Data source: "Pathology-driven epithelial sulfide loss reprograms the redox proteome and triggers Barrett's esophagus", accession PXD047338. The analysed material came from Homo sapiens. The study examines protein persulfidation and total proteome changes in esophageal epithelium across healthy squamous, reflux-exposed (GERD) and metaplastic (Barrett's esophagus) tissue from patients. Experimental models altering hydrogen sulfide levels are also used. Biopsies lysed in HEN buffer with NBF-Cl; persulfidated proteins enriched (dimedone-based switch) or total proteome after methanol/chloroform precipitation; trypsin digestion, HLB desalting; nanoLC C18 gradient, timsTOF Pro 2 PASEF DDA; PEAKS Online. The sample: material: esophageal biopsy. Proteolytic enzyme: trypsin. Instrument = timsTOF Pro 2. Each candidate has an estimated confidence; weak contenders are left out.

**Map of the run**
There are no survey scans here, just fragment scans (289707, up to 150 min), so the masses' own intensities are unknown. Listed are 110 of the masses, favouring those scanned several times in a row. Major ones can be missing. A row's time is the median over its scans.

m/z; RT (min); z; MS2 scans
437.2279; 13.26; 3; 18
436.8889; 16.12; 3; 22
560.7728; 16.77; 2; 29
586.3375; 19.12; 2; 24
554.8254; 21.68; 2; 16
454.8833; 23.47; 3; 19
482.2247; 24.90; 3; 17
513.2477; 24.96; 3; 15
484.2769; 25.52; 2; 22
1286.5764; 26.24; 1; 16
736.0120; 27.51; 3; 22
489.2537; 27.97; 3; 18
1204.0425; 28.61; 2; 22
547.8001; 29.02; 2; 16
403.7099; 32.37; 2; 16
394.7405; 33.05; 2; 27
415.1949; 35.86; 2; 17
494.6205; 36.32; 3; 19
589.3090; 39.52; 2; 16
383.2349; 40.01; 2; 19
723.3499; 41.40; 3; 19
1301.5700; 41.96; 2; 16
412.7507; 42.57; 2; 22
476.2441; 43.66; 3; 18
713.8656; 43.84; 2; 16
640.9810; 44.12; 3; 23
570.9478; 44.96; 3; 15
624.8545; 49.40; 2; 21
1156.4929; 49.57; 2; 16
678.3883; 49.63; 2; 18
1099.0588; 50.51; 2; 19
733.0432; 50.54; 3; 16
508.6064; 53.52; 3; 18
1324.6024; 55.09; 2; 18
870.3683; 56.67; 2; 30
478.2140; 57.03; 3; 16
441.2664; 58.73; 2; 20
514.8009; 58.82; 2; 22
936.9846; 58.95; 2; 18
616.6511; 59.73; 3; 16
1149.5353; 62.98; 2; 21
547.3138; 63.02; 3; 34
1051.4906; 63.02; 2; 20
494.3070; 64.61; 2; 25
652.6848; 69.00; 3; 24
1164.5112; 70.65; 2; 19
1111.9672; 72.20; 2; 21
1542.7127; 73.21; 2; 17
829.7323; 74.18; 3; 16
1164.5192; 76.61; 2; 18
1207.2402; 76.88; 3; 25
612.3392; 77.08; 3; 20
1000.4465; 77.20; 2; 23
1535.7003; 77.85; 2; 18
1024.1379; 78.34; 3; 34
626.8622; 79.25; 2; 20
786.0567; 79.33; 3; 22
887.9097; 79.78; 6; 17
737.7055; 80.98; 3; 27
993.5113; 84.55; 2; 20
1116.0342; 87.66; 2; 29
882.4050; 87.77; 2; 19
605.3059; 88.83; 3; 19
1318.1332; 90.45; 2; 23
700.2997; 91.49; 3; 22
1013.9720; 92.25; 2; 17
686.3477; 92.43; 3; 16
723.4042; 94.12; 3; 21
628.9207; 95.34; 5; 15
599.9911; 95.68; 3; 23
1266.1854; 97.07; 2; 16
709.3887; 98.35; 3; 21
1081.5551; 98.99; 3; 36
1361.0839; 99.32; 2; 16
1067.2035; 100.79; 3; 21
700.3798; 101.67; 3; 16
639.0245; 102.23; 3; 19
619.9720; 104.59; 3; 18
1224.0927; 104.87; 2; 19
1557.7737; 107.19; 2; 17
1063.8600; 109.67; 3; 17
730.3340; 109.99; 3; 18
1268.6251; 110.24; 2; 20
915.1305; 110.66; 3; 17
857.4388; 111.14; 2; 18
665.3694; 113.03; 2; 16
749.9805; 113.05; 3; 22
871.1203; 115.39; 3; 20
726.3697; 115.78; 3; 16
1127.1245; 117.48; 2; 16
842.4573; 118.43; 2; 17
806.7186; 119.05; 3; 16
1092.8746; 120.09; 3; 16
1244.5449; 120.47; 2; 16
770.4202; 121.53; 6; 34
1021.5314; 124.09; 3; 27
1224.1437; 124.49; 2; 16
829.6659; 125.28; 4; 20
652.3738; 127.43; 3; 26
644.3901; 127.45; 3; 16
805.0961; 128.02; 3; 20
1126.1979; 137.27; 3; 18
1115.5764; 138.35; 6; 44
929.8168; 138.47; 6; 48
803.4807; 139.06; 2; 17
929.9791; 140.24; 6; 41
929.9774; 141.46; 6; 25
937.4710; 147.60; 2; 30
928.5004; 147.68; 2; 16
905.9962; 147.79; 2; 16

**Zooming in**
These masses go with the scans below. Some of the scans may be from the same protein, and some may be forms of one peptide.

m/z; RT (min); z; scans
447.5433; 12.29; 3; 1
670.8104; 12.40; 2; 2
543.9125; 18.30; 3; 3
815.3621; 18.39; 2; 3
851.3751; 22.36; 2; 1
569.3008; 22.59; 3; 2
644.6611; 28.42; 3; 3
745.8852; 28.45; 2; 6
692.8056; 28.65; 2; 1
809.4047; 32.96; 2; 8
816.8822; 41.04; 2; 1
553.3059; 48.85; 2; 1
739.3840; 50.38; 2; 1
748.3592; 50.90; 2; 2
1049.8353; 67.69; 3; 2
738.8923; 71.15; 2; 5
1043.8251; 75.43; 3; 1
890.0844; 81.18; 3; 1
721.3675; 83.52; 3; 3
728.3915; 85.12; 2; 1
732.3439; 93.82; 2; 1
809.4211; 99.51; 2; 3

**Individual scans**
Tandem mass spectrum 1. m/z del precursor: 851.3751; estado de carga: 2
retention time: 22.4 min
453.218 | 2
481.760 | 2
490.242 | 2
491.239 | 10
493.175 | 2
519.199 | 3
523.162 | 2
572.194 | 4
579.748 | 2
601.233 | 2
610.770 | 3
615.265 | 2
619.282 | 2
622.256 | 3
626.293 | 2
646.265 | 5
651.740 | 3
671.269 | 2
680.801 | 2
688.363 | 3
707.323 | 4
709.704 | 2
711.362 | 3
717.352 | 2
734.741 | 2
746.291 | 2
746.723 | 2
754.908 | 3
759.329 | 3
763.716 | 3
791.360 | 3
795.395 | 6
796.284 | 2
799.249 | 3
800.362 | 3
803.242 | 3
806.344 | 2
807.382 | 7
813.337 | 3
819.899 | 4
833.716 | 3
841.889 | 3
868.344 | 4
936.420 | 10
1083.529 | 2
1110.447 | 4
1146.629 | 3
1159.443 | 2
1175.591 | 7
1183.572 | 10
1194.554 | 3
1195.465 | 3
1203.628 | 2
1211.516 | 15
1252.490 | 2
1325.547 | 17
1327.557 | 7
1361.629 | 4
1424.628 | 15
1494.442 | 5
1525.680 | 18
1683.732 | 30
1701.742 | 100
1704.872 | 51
Peak assignments:
* 491.24 = y5
* 807.38 = y8
* 936.42 = y9
* 1325.55 = y12
* 1424.63 = y13
* 619.28 = b5
* 1110.45 = b9
* 1701.74 = parent
Rank 1: SW[Trp->Kynurenin]VNQM[Oxidation]ESQTGEASK [0.90]

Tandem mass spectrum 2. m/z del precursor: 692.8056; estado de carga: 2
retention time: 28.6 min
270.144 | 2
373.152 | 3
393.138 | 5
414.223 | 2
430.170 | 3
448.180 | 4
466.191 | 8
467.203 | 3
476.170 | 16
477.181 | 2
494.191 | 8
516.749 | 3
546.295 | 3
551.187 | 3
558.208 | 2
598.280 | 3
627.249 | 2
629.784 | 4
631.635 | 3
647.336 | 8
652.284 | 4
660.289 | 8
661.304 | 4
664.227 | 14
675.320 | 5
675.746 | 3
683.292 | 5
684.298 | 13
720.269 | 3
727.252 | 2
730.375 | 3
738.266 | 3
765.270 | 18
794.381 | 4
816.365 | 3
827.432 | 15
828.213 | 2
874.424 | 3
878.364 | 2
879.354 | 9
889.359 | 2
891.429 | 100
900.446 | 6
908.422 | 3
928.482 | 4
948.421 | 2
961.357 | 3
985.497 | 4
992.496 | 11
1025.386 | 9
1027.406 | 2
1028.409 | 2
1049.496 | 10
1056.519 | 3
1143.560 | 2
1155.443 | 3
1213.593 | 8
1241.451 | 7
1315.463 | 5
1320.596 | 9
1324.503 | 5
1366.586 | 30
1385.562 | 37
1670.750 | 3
Peak assignments:
* 546.30 = y5
* 647.34 = y6
* 794.38 = y7
* 891.43 = y8
* 992.50 = y9
* 1049.50 = y10
* 393.14 = b4
* 494.19 = b5
* 738.27 = b7
* 730.38 = y7-CH4SO
* 827.43 = y8-CH4SO
* 874.42 = y8-NH3
* 928.48 = y9-CH4SO
* 985.50 = y10-CH4SO
* 516.75 = y10-NH3(2+)
* 598.28 = y11-NH3(2+)
* 476.17 = b5-H2O
* 720.27 = b7-H2O
* 466.19 = a5
* 684.30 = parent-NH3(2+)
Rank 1: N[Deamidated]GYGTPM[Oxidation]TSNAVR [0.95]

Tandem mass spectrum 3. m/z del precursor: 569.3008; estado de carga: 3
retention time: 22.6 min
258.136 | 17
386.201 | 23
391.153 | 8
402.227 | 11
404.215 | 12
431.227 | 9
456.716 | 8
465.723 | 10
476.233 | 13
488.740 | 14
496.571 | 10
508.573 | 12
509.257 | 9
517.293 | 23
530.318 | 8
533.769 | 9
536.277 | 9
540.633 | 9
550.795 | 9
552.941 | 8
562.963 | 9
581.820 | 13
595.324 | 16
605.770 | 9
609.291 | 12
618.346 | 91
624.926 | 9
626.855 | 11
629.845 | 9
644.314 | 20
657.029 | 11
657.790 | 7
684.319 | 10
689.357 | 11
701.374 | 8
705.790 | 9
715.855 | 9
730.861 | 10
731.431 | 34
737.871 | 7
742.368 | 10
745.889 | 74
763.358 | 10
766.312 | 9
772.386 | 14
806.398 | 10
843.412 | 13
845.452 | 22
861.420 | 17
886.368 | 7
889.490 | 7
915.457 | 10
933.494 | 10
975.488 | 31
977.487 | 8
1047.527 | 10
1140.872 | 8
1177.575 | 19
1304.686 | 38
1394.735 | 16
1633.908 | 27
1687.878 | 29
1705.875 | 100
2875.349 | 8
Peak assignments:
* 404.22 = y3
* 517.29 = y4
* 618.35 = y5
* 731.43 = y6
* 1047.53 = y9
* 1304.69 = y11
* 745.89 = y13(2+)
* 402.23 = b4
* 861.42 = b8
* 431.23 = b8(2+)
* 975.49 = b9
* 386.20 = y3-H2O
* 644.31 = y11-NH3(2+)
* 843.41 = b8-H2O
* 536.28 = b10-NH3(2+)
Rank 1: SKSVKEDSNLTLQEK [0.99]

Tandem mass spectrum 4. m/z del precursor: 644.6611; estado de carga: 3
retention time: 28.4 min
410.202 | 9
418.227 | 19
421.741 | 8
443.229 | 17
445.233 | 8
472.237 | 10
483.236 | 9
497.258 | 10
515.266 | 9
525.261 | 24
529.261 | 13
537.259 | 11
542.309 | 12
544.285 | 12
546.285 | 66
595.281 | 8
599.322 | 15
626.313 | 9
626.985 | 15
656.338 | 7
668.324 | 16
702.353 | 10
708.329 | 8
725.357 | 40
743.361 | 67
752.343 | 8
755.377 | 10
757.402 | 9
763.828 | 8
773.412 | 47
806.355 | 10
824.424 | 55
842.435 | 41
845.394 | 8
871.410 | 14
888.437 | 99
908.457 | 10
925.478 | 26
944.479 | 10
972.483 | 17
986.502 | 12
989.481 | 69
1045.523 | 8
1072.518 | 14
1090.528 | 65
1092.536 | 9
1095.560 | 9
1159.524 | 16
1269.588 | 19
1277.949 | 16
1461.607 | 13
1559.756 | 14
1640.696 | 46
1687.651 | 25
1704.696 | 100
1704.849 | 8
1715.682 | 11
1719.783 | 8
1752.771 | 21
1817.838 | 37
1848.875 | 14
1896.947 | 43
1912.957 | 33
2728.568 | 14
Peak assignments:
* 418.23 = y4
* 546.29 = y5
* 773.41 = y7
* 888.44 = y8
* 989.48 = y9
* 1090.53 = y10
* 443.23 = b4
* 599.32 = b6
* 743.36 = b8
* 842.44 = b9
* 472.24 = b10(2+)
* 529.26 = y5-NH3
* 871.41 = y8-NH3
* 1072.52 = y10-H2O
* 537.26 = y10-NH3(2+)
* 525.26 = b5-NH3
* 668.32 = b7-H2O
* 725.36 = b8-H2O
* 824.42 = b9-H2O
* 925.48 = b10-H2O
* 1269.59 = b13-H2O
Rank 1: EGKQVGSGVTTDQVQAEAK [0.99]

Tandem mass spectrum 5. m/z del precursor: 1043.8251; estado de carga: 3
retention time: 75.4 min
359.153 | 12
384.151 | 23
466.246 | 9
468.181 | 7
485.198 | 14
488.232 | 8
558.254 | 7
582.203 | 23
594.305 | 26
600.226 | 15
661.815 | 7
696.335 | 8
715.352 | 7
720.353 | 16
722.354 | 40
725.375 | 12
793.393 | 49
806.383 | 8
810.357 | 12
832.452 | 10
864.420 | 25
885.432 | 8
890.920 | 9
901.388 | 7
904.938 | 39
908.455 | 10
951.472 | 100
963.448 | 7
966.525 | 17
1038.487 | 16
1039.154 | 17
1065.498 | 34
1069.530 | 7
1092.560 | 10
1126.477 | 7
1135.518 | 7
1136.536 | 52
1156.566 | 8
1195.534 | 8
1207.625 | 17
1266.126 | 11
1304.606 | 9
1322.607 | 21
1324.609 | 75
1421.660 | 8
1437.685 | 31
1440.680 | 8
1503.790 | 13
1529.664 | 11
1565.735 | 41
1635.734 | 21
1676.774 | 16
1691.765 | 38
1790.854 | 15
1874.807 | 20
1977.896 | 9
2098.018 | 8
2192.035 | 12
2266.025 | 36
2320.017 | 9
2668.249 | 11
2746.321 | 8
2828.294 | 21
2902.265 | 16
Peak assignments:
* 466.25 = y3
* 594.31 = y4
* 722.35 = y5
* 793.39 = y6
* 864.42 = y7
* 951.47 = y8
* 1065.50 = y9
* 1136.54 = y10
* 1322.61 = y12
* 661.82 = y12(2+)
* 1421.66 = y13
* 1565.74 = y15
* 2266.03 = b22
* 1304.61 = y12-H2O
* 1676.77 = y16-NH3
* 384.15 = b4-NH3
* 485.20 = b5-NH3
* 600.23 = b6-NH3
* 810.36 = b8-NH3
* 1691.77 = b16-NH3
* 1790.85 = b17-NH3
* 359.15 = internal SGVD
Rank 1: QSGQTDPLQKEE[Dehydrated]LQSGVDAANSAAQQYQR [0.10]; else QSGQTDPLQKE[Dehydrated]ELQSGVDAANSAAQQYQR [0.10]; else QSGQTD[Dehydrated]PLQKEELQSGVDAANSAAQQYQR [0.10]; else QSGQTDPLQKEELQS[Dehydrated]GVDAANSAAQQYQR [0.05]; else something unlisted [0.65]
Too few site-determining ions to place the modification firmly.

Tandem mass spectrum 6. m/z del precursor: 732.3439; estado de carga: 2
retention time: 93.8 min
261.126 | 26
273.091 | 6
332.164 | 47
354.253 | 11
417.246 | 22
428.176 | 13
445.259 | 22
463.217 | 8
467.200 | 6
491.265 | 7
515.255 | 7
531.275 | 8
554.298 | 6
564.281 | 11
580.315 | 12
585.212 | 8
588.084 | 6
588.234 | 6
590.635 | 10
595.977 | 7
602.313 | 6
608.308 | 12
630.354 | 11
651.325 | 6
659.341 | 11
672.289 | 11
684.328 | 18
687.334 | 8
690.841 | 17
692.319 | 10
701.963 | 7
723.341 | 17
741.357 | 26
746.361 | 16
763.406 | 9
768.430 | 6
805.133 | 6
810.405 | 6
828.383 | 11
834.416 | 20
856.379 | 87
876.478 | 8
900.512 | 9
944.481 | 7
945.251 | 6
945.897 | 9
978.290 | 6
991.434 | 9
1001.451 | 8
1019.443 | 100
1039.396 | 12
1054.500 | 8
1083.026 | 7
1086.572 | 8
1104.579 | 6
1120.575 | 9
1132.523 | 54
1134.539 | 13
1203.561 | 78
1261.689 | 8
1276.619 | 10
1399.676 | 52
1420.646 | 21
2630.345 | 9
Peak assignments:
* 684.33 = y6
* 741.36 = y7
* 856.38 = y8
* 1019.44 = y9
* 1132.52 = y10
* 1203.56 = y11
* 261.13 = b2
* 332.16 = b3
* 608.31 = b5
* 723.34 = b6
* 659.34 = b6-CH4SO
* 580.32 = a5
* 463.22 = internal AIYD
Rank 1: M[Oxidation]LAIYDGFDGFAK [0.99]

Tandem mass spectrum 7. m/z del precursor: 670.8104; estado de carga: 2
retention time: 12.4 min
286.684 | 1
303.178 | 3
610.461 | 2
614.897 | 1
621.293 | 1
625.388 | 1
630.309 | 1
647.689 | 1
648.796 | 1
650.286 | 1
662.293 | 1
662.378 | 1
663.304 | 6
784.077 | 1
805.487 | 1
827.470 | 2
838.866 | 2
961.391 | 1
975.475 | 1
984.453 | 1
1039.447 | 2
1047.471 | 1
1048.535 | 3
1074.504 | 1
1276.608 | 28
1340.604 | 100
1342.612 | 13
Peak assignments:
* 303.18 = y2
* 1047.47 = y8
* 662.29 = parent-NH3(2+)
Rank 1: HRFM[Oxidation]SAYEQR [0.60]; else something unlisted [0.40]

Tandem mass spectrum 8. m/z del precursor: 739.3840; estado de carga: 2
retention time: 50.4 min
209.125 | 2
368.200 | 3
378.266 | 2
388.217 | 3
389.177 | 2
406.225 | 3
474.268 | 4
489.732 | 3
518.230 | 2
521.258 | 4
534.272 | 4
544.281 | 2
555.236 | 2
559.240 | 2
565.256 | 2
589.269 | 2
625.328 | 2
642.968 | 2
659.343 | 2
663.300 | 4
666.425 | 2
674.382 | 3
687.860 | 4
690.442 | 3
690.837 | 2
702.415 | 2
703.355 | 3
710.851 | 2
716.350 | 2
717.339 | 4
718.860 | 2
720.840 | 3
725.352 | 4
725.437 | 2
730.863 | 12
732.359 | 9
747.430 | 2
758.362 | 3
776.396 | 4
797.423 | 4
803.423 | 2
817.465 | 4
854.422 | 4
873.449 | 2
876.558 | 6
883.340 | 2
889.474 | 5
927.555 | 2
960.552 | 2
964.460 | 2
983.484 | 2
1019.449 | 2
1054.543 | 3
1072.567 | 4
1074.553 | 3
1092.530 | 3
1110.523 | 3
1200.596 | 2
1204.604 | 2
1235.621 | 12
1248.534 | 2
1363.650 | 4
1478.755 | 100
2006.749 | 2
Peak assignments:
* 474.27 = y4
* 1072.57 = y9
* 1235.62 = y10
* 534.27 = b4
* 663.30 = b5
* 776.40 = b6
* 889.47 = b7
* 1054.54 = y9-H2O
* 389.18 = b3-NH3
* 730.86 = parent-NH3(2+)
Rank 1: NKYQELIN[Deamidated]DIAR [0.99]

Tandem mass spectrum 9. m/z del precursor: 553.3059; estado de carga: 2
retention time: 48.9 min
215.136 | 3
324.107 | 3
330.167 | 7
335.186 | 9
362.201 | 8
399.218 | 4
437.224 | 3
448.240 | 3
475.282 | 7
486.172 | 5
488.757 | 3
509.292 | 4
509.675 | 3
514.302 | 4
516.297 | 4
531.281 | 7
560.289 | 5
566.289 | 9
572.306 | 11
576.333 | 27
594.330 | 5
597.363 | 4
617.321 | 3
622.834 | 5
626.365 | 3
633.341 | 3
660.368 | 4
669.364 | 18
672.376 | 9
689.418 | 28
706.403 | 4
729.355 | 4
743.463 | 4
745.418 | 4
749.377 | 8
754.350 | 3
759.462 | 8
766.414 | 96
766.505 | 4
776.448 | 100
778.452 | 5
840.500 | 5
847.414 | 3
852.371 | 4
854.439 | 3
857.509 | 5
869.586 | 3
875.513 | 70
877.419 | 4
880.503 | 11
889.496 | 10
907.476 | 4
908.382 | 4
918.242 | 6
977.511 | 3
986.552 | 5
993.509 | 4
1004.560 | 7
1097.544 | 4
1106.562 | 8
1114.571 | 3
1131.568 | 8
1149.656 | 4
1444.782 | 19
Peak assignments:
* 362.20 = y3
* 475.28 = y4
* 576.33 = y5
* 689.42 = y6
* 776.45 = y7
* 875.51 = y8
* 1004.56 = y9
* 330.17 = b3
* 857.51 = y8-H2O
* 986.55 = y9-H2O
* 215.14 = internal LT
Rank 1: TEVSLTLTNK [0.99]

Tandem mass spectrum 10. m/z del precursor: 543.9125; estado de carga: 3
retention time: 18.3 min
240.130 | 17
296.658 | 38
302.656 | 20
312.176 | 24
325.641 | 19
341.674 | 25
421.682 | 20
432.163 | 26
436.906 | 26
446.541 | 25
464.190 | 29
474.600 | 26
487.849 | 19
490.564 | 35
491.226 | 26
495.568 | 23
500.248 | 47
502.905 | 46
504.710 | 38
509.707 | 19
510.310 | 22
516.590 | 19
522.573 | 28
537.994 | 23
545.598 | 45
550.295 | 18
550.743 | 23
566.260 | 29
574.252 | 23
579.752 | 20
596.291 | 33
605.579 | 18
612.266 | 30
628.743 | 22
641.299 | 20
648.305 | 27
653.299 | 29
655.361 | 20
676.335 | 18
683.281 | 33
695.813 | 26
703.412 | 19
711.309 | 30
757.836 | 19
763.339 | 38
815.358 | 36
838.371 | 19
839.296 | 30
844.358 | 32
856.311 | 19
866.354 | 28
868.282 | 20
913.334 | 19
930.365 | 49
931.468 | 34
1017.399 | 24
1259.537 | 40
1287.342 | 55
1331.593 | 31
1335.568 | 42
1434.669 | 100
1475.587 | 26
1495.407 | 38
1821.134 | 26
Peak assignments:
* 815.36 = y6
* 930.37 = y7
* 1017.40 = y8
* 500.25 = b4
* 628.74 = b10(2+)
* 913.33 = y7-NH3
* 596.29 = b5-NH3
* 341.67 = b6-H2O(2+)
Rank 1: NKEQLSDMM[Dioxidation]M[Oxidation]INK [0.15]; else NKEQLSDM[Oxidation]MM[Dioxidation]INK [0.10]; else NKEQLSDM[Oxidation]M[Dioxidation]MINK [0.10]; else something unlisted [0.65]
Too few site-determining ions to place the modification firmly.

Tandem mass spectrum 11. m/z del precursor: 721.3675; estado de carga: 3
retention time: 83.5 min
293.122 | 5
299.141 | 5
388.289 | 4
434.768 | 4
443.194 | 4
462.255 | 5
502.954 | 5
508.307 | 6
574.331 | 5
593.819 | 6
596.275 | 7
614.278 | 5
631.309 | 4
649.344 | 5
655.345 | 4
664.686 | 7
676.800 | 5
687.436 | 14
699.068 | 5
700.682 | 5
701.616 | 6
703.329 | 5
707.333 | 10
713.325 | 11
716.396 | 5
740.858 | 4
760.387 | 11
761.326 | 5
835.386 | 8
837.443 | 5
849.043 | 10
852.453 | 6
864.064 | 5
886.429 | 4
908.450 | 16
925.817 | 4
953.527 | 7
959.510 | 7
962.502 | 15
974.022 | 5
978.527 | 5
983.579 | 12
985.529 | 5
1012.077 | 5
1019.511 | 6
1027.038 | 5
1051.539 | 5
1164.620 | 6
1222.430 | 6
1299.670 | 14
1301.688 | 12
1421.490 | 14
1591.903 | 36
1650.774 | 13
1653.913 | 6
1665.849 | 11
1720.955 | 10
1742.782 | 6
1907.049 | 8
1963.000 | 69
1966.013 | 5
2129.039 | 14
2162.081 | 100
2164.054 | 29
Peak assignments:
* 388.29 = y3
* 687.44 = y6
* 1164.62 = y10
* 1963.00 = y17
* 434.77 = y8-H2O(2+)
* 852.45 = b8-NH3
Rank 1: AQGWQGLKEYDQALADLKK [0.60]; else something unlisted [0.40]

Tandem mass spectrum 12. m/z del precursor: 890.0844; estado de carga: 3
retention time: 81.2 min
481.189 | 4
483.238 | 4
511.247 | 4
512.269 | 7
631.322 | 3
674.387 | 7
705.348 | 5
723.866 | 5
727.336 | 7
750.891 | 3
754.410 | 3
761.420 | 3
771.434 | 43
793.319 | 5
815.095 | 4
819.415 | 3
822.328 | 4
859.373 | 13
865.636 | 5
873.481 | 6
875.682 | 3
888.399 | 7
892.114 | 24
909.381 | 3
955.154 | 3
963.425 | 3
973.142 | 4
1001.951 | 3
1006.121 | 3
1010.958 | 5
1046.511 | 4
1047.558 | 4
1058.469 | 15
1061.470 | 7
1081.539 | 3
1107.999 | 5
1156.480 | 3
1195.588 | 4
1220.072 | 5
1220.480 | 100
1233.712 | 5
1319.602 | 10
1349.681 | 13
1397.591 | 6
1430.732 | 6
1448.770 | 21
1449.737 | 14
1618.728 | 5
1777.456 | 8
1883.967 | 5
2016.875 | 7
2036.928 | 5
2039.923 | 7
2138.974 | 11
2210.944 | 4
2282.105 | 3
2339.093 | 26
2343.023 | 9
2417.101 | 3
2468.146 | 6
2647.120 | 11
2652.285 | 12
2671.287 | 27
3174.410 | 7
Peak assignments:
* 822.33 = y7
* 1220.48 = y11
* 2138.97 = y19
* 2339.09 = y21
* 631.32 = b6
* 1349.68 = b12
* 1448.77 = b13
* 1156.48 = y11-CH4SO
* 1010.96 = y18-NH3(2+)
* 1061.47 = y19-NH3(2+)
* 512.27 = b5-H2O
* 1430.73 = b13-H2O
Rank 1: TEVSLTLTNKFDVPGDENAEM[Oxidation]DAR [0.90]

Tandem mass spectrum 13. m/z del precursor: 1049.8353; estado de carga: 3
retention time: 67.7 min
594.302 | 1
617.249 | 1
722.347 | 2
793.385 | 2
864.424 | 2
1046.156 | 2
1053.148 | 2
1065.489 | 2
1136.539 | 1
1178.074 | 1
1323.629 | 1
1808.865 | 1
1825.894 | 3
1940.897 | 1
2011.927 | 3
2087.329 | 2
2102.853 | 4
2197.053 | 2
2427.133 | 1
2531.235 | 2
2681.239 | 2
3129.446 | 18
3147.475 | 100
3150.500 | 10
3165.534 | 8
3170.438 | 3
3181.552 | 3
Peak assignments:
* 594.30 = y4
* 722.35 = y5
* 793.39 = y6
* 864.42 = y7
* 1065.49 = y9
* 1136.54 = y10
* 2531.24 = y23
* 1323.63 = y24(2+)
* 617.25 = b6
* 1825.89 = b17
* 1940.90 = b18
* 2011.93 = b19
* 2197.05 = b21
* 1178.07 = b23(2+)
* 1808.87 = b17-NH3
* 3147.48 = parent
Rank 1: QSGQTDPLQKEELQSGVDAANSAAQQYQR [0.90]

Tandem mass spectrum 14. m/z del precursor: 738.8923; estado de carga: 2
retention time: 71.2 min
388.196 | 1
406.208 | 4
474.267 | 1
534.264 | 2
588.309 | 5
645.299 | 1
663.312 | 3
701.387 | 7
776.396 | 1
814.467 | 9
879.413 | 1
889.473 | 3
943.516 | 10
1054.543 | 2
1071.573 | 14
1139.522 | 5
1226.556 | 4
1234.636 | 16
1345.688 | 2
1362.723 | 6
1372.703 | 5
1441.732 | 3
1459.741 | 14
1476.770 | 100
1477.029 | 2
Compared with scan 8, this peptide measures about 0.98 Da lighter. The peaks in common include scan 8's b4, b5, b6, b7 and y4. Moved by the same mass: that scan's y9 to 1071.57, y10 to 1234.64.
Peak assignments:
* 474.27 = y4
* 588.31 = y5
* 701.39 = y6
* 814.47 = y7
* 943.52 = y8
* 1071.57 = y9
* 1234.64 = y10
* 1362.72 = y11
* 406.21 = b3
* 534.26 = b4
* 663.31 = b5
* 776.40 = b6
* 889.47 = b7
* 1054.54 = y9-NH3
* 1345.69 = y11-NH3
* 388.20 = b3-H2O
* 645.30 = b5-H2O
* 1476.77 = parent
Rank 1: NKYQELINDIAR [0.99]

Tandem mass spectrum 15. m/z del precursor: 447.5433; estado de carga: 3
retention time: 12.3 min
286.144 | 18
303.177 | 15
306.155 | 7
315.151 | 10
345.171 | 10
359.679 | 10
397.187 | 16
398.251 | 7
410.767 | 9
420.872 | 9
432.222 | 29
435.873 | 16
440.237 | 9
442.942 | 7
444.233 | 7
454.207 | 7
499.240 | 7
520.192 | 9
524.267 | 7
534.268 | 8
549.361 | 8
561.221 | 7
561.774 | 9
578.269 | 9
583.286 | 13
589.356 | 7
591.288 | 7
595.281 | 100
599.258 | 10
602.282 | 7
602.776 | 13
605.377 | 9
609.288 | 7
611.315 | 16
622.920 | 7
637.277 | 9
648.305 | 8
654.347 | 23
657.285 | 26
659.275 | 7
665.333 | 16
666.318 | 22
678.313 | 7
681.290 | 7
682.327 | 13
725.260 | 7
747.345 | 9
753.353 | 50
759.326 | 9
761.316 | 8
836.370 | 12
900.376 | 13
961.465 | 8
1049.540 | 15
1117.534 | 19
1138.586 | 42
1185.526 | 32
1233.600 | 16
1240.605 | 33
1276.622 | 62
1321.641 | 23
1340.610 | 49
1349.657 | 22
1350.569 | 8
Peak assignments:
* 303.18 = y2
* 432.22 = y3
* 595.28 = y4
* 666.32 = y5
* 753.35 = y6
* 900.38 = y7
* 602.28 = y9(2+)
* 648.31 = y5-H2O
* 657.29 = b5-H2O
* 1340.61 = parent
Rank 1: HRFM[Oxidation]SAYEQR [0.99]

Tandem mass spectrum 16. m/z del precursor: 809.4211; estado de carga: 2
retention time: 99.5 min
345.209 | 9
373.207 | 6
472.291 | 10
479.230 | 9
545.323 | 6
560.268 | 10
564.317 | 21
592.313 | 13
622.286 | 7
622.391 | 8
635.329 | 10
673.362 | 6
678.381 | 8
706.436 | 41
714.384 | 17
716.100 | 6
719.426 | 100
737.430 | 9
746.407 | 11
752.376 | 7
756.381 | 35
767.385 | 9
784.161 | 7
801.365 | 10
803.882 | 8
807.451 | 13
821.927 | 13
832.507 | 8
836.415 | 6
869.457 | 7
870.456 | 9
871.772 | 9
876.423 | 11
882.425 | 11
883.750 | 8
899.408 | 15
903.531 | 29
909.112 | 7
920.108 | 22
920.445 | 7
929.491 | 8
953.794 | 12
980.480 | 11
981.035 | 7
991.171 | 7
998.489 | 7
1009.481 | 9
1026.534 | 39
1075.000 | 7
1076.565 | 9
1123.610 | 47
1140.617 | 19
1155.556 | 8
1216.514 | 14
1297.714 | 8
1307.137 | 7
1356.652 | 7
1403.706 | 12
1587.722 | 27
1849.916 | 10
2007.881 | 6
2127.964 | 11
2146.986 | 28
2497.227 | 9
Peak assignments:
* 714.38 = y6
* 929.49 = y8
* 1026.53 = y9
* 479.23 = b4
* 592.31 = b5
* 564.32 = a5
Rank 1: AIFM[Oxidation]IPTNPPPTFR [0.90]

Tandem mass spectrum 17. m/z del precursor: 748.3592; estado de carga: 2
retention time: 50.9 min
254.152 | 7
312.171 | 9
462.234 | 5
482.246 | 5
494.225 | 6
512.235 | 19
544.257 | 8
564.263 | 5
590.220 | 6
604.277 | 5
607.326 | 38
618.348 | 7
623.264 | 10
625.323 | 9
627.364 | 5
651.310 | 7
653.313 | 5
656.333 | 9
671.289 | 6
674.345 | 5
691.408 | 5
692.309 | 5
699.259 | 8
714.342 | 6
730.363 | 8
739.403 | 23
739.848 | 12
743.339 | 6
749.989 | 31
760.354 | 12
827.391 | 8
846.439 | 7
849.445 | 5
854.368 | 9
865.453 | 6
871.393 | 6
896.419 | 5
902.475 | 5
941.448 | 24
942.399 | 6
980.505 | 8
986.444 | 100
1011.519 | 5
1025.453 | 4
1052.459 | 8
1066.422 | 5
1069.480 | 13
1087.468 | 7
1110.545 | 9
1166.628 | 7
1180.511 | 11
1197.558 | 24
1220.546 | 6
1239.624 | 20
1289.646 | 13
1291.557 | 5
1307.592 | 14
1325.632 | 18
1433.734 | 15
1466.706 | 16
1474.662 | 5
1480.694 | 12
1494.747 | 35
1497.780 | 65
Peak assignments:
* 625.32 = y4
* 827.39 = y6
* 941.45 = y7
* 1069.48 = y8
* 1197.56 = y9
* 1325.63 = y10
* 871.39 = b8
* 607.33 = y4-H2O
* 1052.46 = y8-NH3
* 1180.51 = y9-NH3
* 1307.59 = y10-H2O
* 651.31 = b6-H2O
* 854.37 = b8-NH3
* 739.85 = parent-NH3(2+)
Rank 1: GLQQQNSDW[Oxidation]YLK [0.70]; else something unlisted [0.30]

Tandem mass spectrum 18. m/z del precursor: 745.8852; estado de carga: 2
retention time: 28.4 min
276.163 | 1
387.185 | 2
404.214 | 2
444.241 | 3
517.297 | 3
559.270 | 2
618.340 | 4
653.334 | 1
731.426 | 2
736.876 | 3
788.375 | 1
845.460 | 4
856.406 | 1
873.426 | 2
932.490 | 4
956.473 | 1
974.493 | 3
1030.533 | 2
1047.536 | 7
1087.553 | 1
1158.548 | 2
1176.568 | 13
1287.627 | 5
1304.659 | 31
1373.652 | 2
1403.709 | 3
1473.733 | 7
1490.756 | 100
Against scan 3, the neutral mass is about 215.12 Da lighter. Recurring here: that scan's y3, y4, y5, y6, y9 and y11.
Peak assignments:
* 404.21 = y3
* 517.30 = y4
* 618.34 = y5
* 731.43 = y6
* 845.46 = y7
* 932.49 = y8
* 1047.54 = y9
* 1176.57 = y10
* 1304.66 = y11
* 1403.71 = y12
* 444.24 = b4
* 559.27 = b5
* 873.43 = b8
* 974.49 = b9
* 1087.55 = b10
* 387.19 = y3-NH3
* 1158.55 = y10-H2O
* 1287.63 = y11-NH3
* 856.41 = b8-NH3
* 956.47 = b9-H2O
* 736.88 = parent-H2O(2+)
* 1490.76 = parent
Rank 1: SVKEDSNLTLQEK [0.99]

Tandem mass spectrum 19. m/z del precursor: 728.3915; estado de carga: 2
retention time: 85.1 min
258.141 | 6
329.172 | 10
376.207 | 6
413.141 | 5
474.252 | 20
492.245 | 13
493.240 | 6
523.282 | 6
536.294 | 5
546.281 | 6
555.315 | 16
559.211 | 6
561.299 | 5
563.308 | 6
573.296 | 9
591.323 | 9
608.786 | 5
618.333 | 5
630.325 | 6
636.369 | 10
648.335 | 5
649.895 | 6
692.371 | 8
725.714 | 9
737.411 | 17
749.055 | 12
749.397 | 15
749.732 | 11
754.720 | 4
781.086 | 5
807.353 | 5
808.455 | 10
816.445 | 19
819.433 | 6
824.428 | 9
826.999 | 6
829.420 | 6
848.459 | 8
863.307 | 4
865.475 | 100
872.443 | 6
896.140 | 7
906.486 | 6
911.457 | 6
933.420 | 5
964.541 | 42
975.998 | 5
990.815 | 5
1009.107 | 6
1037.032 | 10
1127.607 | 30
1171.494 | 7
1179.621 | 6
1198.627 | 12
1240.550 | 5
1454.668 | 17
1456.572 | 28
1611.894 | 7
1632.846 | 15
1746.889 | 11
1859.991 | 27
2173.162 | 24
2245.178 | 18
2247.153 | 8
Peak assignments:
* 523.28 = y5
* 636.37 = y6
* 737.41 = y7
* 808.46 = y8
* 865.48 = y9
* 964.54 = y10
* 1127.61 = y11
* 1198.63 = y12
* 258.14 = b3
* 492.25 = b5
* 591.32 = b6
* 648.34 = b7
* 848.46 = y9-NH3
* 573.30 = b6-H2O
* 630.33 = b7-H2O
Rank 1: GTVAYVGATLFATGK [0.99]
Probably mixed in: LLEAQIATGGVIDPVHSHRVPVDVAYR, charge 4, m/z 728.90; its peaks: b5 555.32, y7 819.43, y15 1746.89, y16 1859.99, y21 2245.18

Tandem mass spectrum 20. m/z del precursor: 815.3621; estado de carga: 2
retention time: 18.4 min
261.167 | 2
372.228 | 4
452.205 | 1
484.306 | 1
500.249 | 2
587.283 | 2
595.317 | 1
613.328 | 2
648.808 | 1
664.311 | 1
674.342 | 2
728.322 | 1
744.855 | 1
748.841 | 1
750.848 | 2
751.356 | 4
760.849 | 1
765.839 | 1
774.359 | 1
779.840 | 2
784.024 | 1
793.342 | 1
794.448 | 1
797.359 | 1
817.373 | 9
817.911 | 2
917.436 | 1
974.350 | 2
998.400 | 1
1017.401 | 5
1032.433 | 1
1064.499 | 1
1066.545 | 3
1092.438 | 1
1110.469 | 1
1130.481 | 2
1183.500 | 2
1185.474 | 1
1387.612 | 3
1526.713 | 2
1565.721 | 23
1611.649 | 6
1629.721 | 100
Peak assignments:
* 1017.40 = y8
* 1130.48 = y9
* 1387.61 = y11
* 500.25 = b4
* 613.33 = b5
* 595.32 = b5-H2O
* 1092.44 = b9-NH3
* 1629.72 = parent
Rank 1: NKEQLSDMM[Dioxidation]M[Oxidation]INK [0.10]; else NKEQLSDM[Oxidation]MM[Dioxidation]INK [0.10]; else NKEQLSDM[Oxidation]M[Dioxidation]MINK [0.10]; else something unlisted [0.70]
Too few site-determining ions to place the modification firmly.

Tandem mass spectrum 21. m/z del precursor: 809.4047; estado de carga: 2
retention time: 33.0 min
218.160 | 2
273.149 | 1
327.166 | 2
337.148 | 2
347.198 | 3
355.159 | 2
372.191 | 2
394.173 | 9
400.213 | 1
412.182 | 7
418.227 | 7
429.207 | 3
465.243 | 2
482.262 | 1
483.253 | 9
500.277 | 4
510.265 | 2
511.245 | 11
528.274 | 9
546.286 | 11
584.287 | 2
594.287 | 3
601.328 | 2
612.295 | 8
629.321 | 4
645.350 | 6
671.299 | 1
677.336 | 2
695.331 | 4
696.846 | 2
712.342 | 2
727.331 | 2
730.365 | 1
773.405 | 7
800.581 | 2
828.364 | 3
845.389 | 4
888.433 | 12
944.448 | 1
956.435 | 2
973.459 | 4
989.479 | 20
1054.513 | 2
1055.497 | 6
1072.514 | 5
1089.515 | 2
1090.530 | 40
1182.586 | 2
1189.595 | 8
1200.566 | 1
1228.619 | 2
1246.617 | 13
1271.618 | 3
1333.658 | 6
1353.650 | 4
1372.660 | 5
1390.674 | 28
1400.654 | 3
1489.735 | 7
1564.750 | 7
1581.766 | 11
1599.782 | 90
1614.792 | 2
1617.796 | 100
Relative to scan 4, the neutral mass is about 314.17 Da lighter. Recurring here: scan 4's y4, y5, y7, y8, y9 and y10. Moved by the same mass: that scan's b9 to 528.27 (b6 here).
Peak assignments:
* 418.23 = y4
* 546.29 = y5
* 645.35 = y6
* 773.41 = y7
* 888.43 = y8
* 989.48 = y9
* 1090.53 = y10
* 1189.60 = y11
* 1246.62 = y12
* 1333.66 = y13
* 1390.67 = y14
* 1489.74 = y15
* 372.19 = b4
* 429.21 = b5
* 528.27 = b6
* 629.32 = b7
* 730.37 = b8
* 845.39 = b9
* 973.46 = b10
* 1072.51 = b11
* 1200.57 = b12
* 1271.62 = b13
* 1400.65 = b14
* 400.21 = y4-H2O
* 1228.62 = y12-H2O
* 1372.66 = y14-H2O
* 355.16 = b4-NH3
* 412.18 = b5-NH3
* 510.27 = b6-H2O
* 511.25 = b6-NH3
* 612.30 = b7-NH3
* 828.36 = b9-NH3
* 956.44 = b10-NH3
* 1054.51 = b11-H2O
* 1055.50 = b11-NH3
* 1182.59 = b12-H2O
* 500.28 = a6
* 601.33 = a7
* 1617.80 = parent
Rank 1: QVGSGVTTDQVQAEAK [0.99]

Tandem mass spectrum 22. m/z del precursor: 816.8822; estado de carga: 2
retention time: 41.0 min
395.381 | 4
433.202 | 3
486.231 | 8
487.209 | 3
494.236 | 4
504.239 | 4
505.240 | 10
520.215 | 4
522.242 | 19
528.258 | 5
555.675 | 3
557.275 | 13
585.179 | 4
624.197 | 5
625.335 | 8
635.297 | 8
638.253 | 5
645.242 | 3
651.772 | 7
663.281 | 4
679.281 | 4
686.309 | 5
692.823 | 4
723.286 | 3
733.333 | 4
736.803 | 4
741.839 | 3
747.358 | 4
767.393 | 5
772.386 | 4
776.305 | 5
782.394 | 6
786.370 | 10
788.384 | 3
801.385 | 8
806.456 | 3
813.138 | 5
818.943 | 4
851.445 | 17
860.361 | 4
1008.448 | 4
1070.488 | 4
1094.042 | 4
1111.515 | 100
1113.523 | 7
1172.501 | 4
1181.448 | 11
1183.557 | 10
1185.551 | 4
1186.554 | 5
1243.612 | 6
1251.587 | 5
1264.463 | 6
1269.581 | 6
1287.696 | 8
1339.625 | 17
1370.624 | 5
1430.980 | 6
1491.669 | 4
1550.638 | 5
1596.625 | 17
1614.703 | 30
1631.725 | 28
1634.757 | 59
Peak assignments:
* 625.34 = y6
* 851.45 = y8
* 1111.52 = y10
* 1269.58 = y12
* 1370.62 = y13
* 635.30 = b6
* 1008.45 = b9
* 1251.59 = y12-H2O
* 433.20 = b4-H2O
* 504.24 = b5-H2O
Rank 1: YVTSAP[Oxidation]M[Oxidation]PEPQAPGR [0.35]; else something unlisted [0.65]

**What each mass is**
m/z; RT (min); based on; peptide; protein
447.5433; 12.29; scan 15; HRFM[Oxidation]SAYEQR; SF3A2
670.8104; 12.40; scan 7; HRFM[Oxidation]SAYEQR (uncertain); SF3A2, if the peptide is right
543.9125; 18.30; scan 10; NKEQLSDMM[Dioxidation]M[Oxidation]INK (only a guess); IQGAP1, if the peptide is right
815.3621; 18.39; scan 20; NKEQLSDMM[Dioxidation]M[Oxidation]INK (only a guess); IQGAP1, if the peptide is right
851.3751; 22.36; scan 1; SW[Trp->Kynurenin]VNQM[Oxidation]ESQTGEASK; IQGAP1
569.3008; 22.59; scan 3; SKSVKEDSNLTLQEK; IQGAP1
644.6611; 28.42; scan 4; EGKQVGSGVTTDQVQAEAK; IGHM (or a close relative)
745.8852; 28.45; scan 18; SVKEDSNLTLQEK; IQGAP1
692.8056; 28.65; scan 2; N[Deamidated]GYGTPM[Oxidation]TSNAVR; F11R
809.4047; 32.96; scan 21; QVGSGVTTDQVQAEAK; IGHM (or a close relative)
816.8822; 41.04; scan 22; YVTSAP[Oxidation]M[Oxidation]PEPQAPGR (only a guess); IGHM (or a close relative), if the peptide is right
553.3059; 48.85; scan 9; TEVSLTLTNK; IQGAP1
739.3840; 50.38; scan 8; NKYQELIN[Deamidated]DIAR; IQGAP1
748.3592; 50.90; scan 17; GLQQQNSDW[Oxidation]YLK (uncertain); IQGAP1, if the peptide is right
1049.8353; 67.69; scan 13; QSGQTDPLQKEELQSGVDAANSAAQQYQR; IQGAP1
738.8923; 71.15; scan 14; NKYQELINDIAR; IQGAP1
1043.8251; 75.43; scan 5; QSGQTDPLQKEE[Dehydrated]LQSGVDAANSAAQQYQR (only a guess); IQGAP1, if the peptide is right
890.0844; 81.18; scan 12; TEVSLTLTNKFDVPGDENAEM[Oxidation]DAR; IQGAP1
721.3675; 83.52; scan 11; AQGWQGLKEYDQALADLKK (uncertain); PPID, if the peptide is right
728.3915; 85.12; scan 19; GTVAYVGATLFATGK; DCTN1
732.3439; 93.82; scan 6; M[Oxidation]LAIYDGFDGFAK; PFKP
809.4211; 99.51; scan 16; AIFM[Oxidation]IPTNPPPTFR; STK4 (or a close relative)

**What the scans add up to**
- Scans 1, 3, 8, 9, 12, 13, 14 and 18: 7 peptides of Ras GTPase-activating-like protein IQGAP1 (IQGAP1, P46940). These scans cover residues 359-387, 1097-1111, 1359-1382, 1441-1455 and 1476-1487 of its 1657 residues. Scans 5, 10, 17 and 20 may belong here too.
- Scans 4 and 21: 2 peptides of Immunoglobulin heavy constant mu (IGHM, P01871). These scans cover residues 151-169 of its 474 residues. Each could also come from a close relative. Scan 22 may belong here too.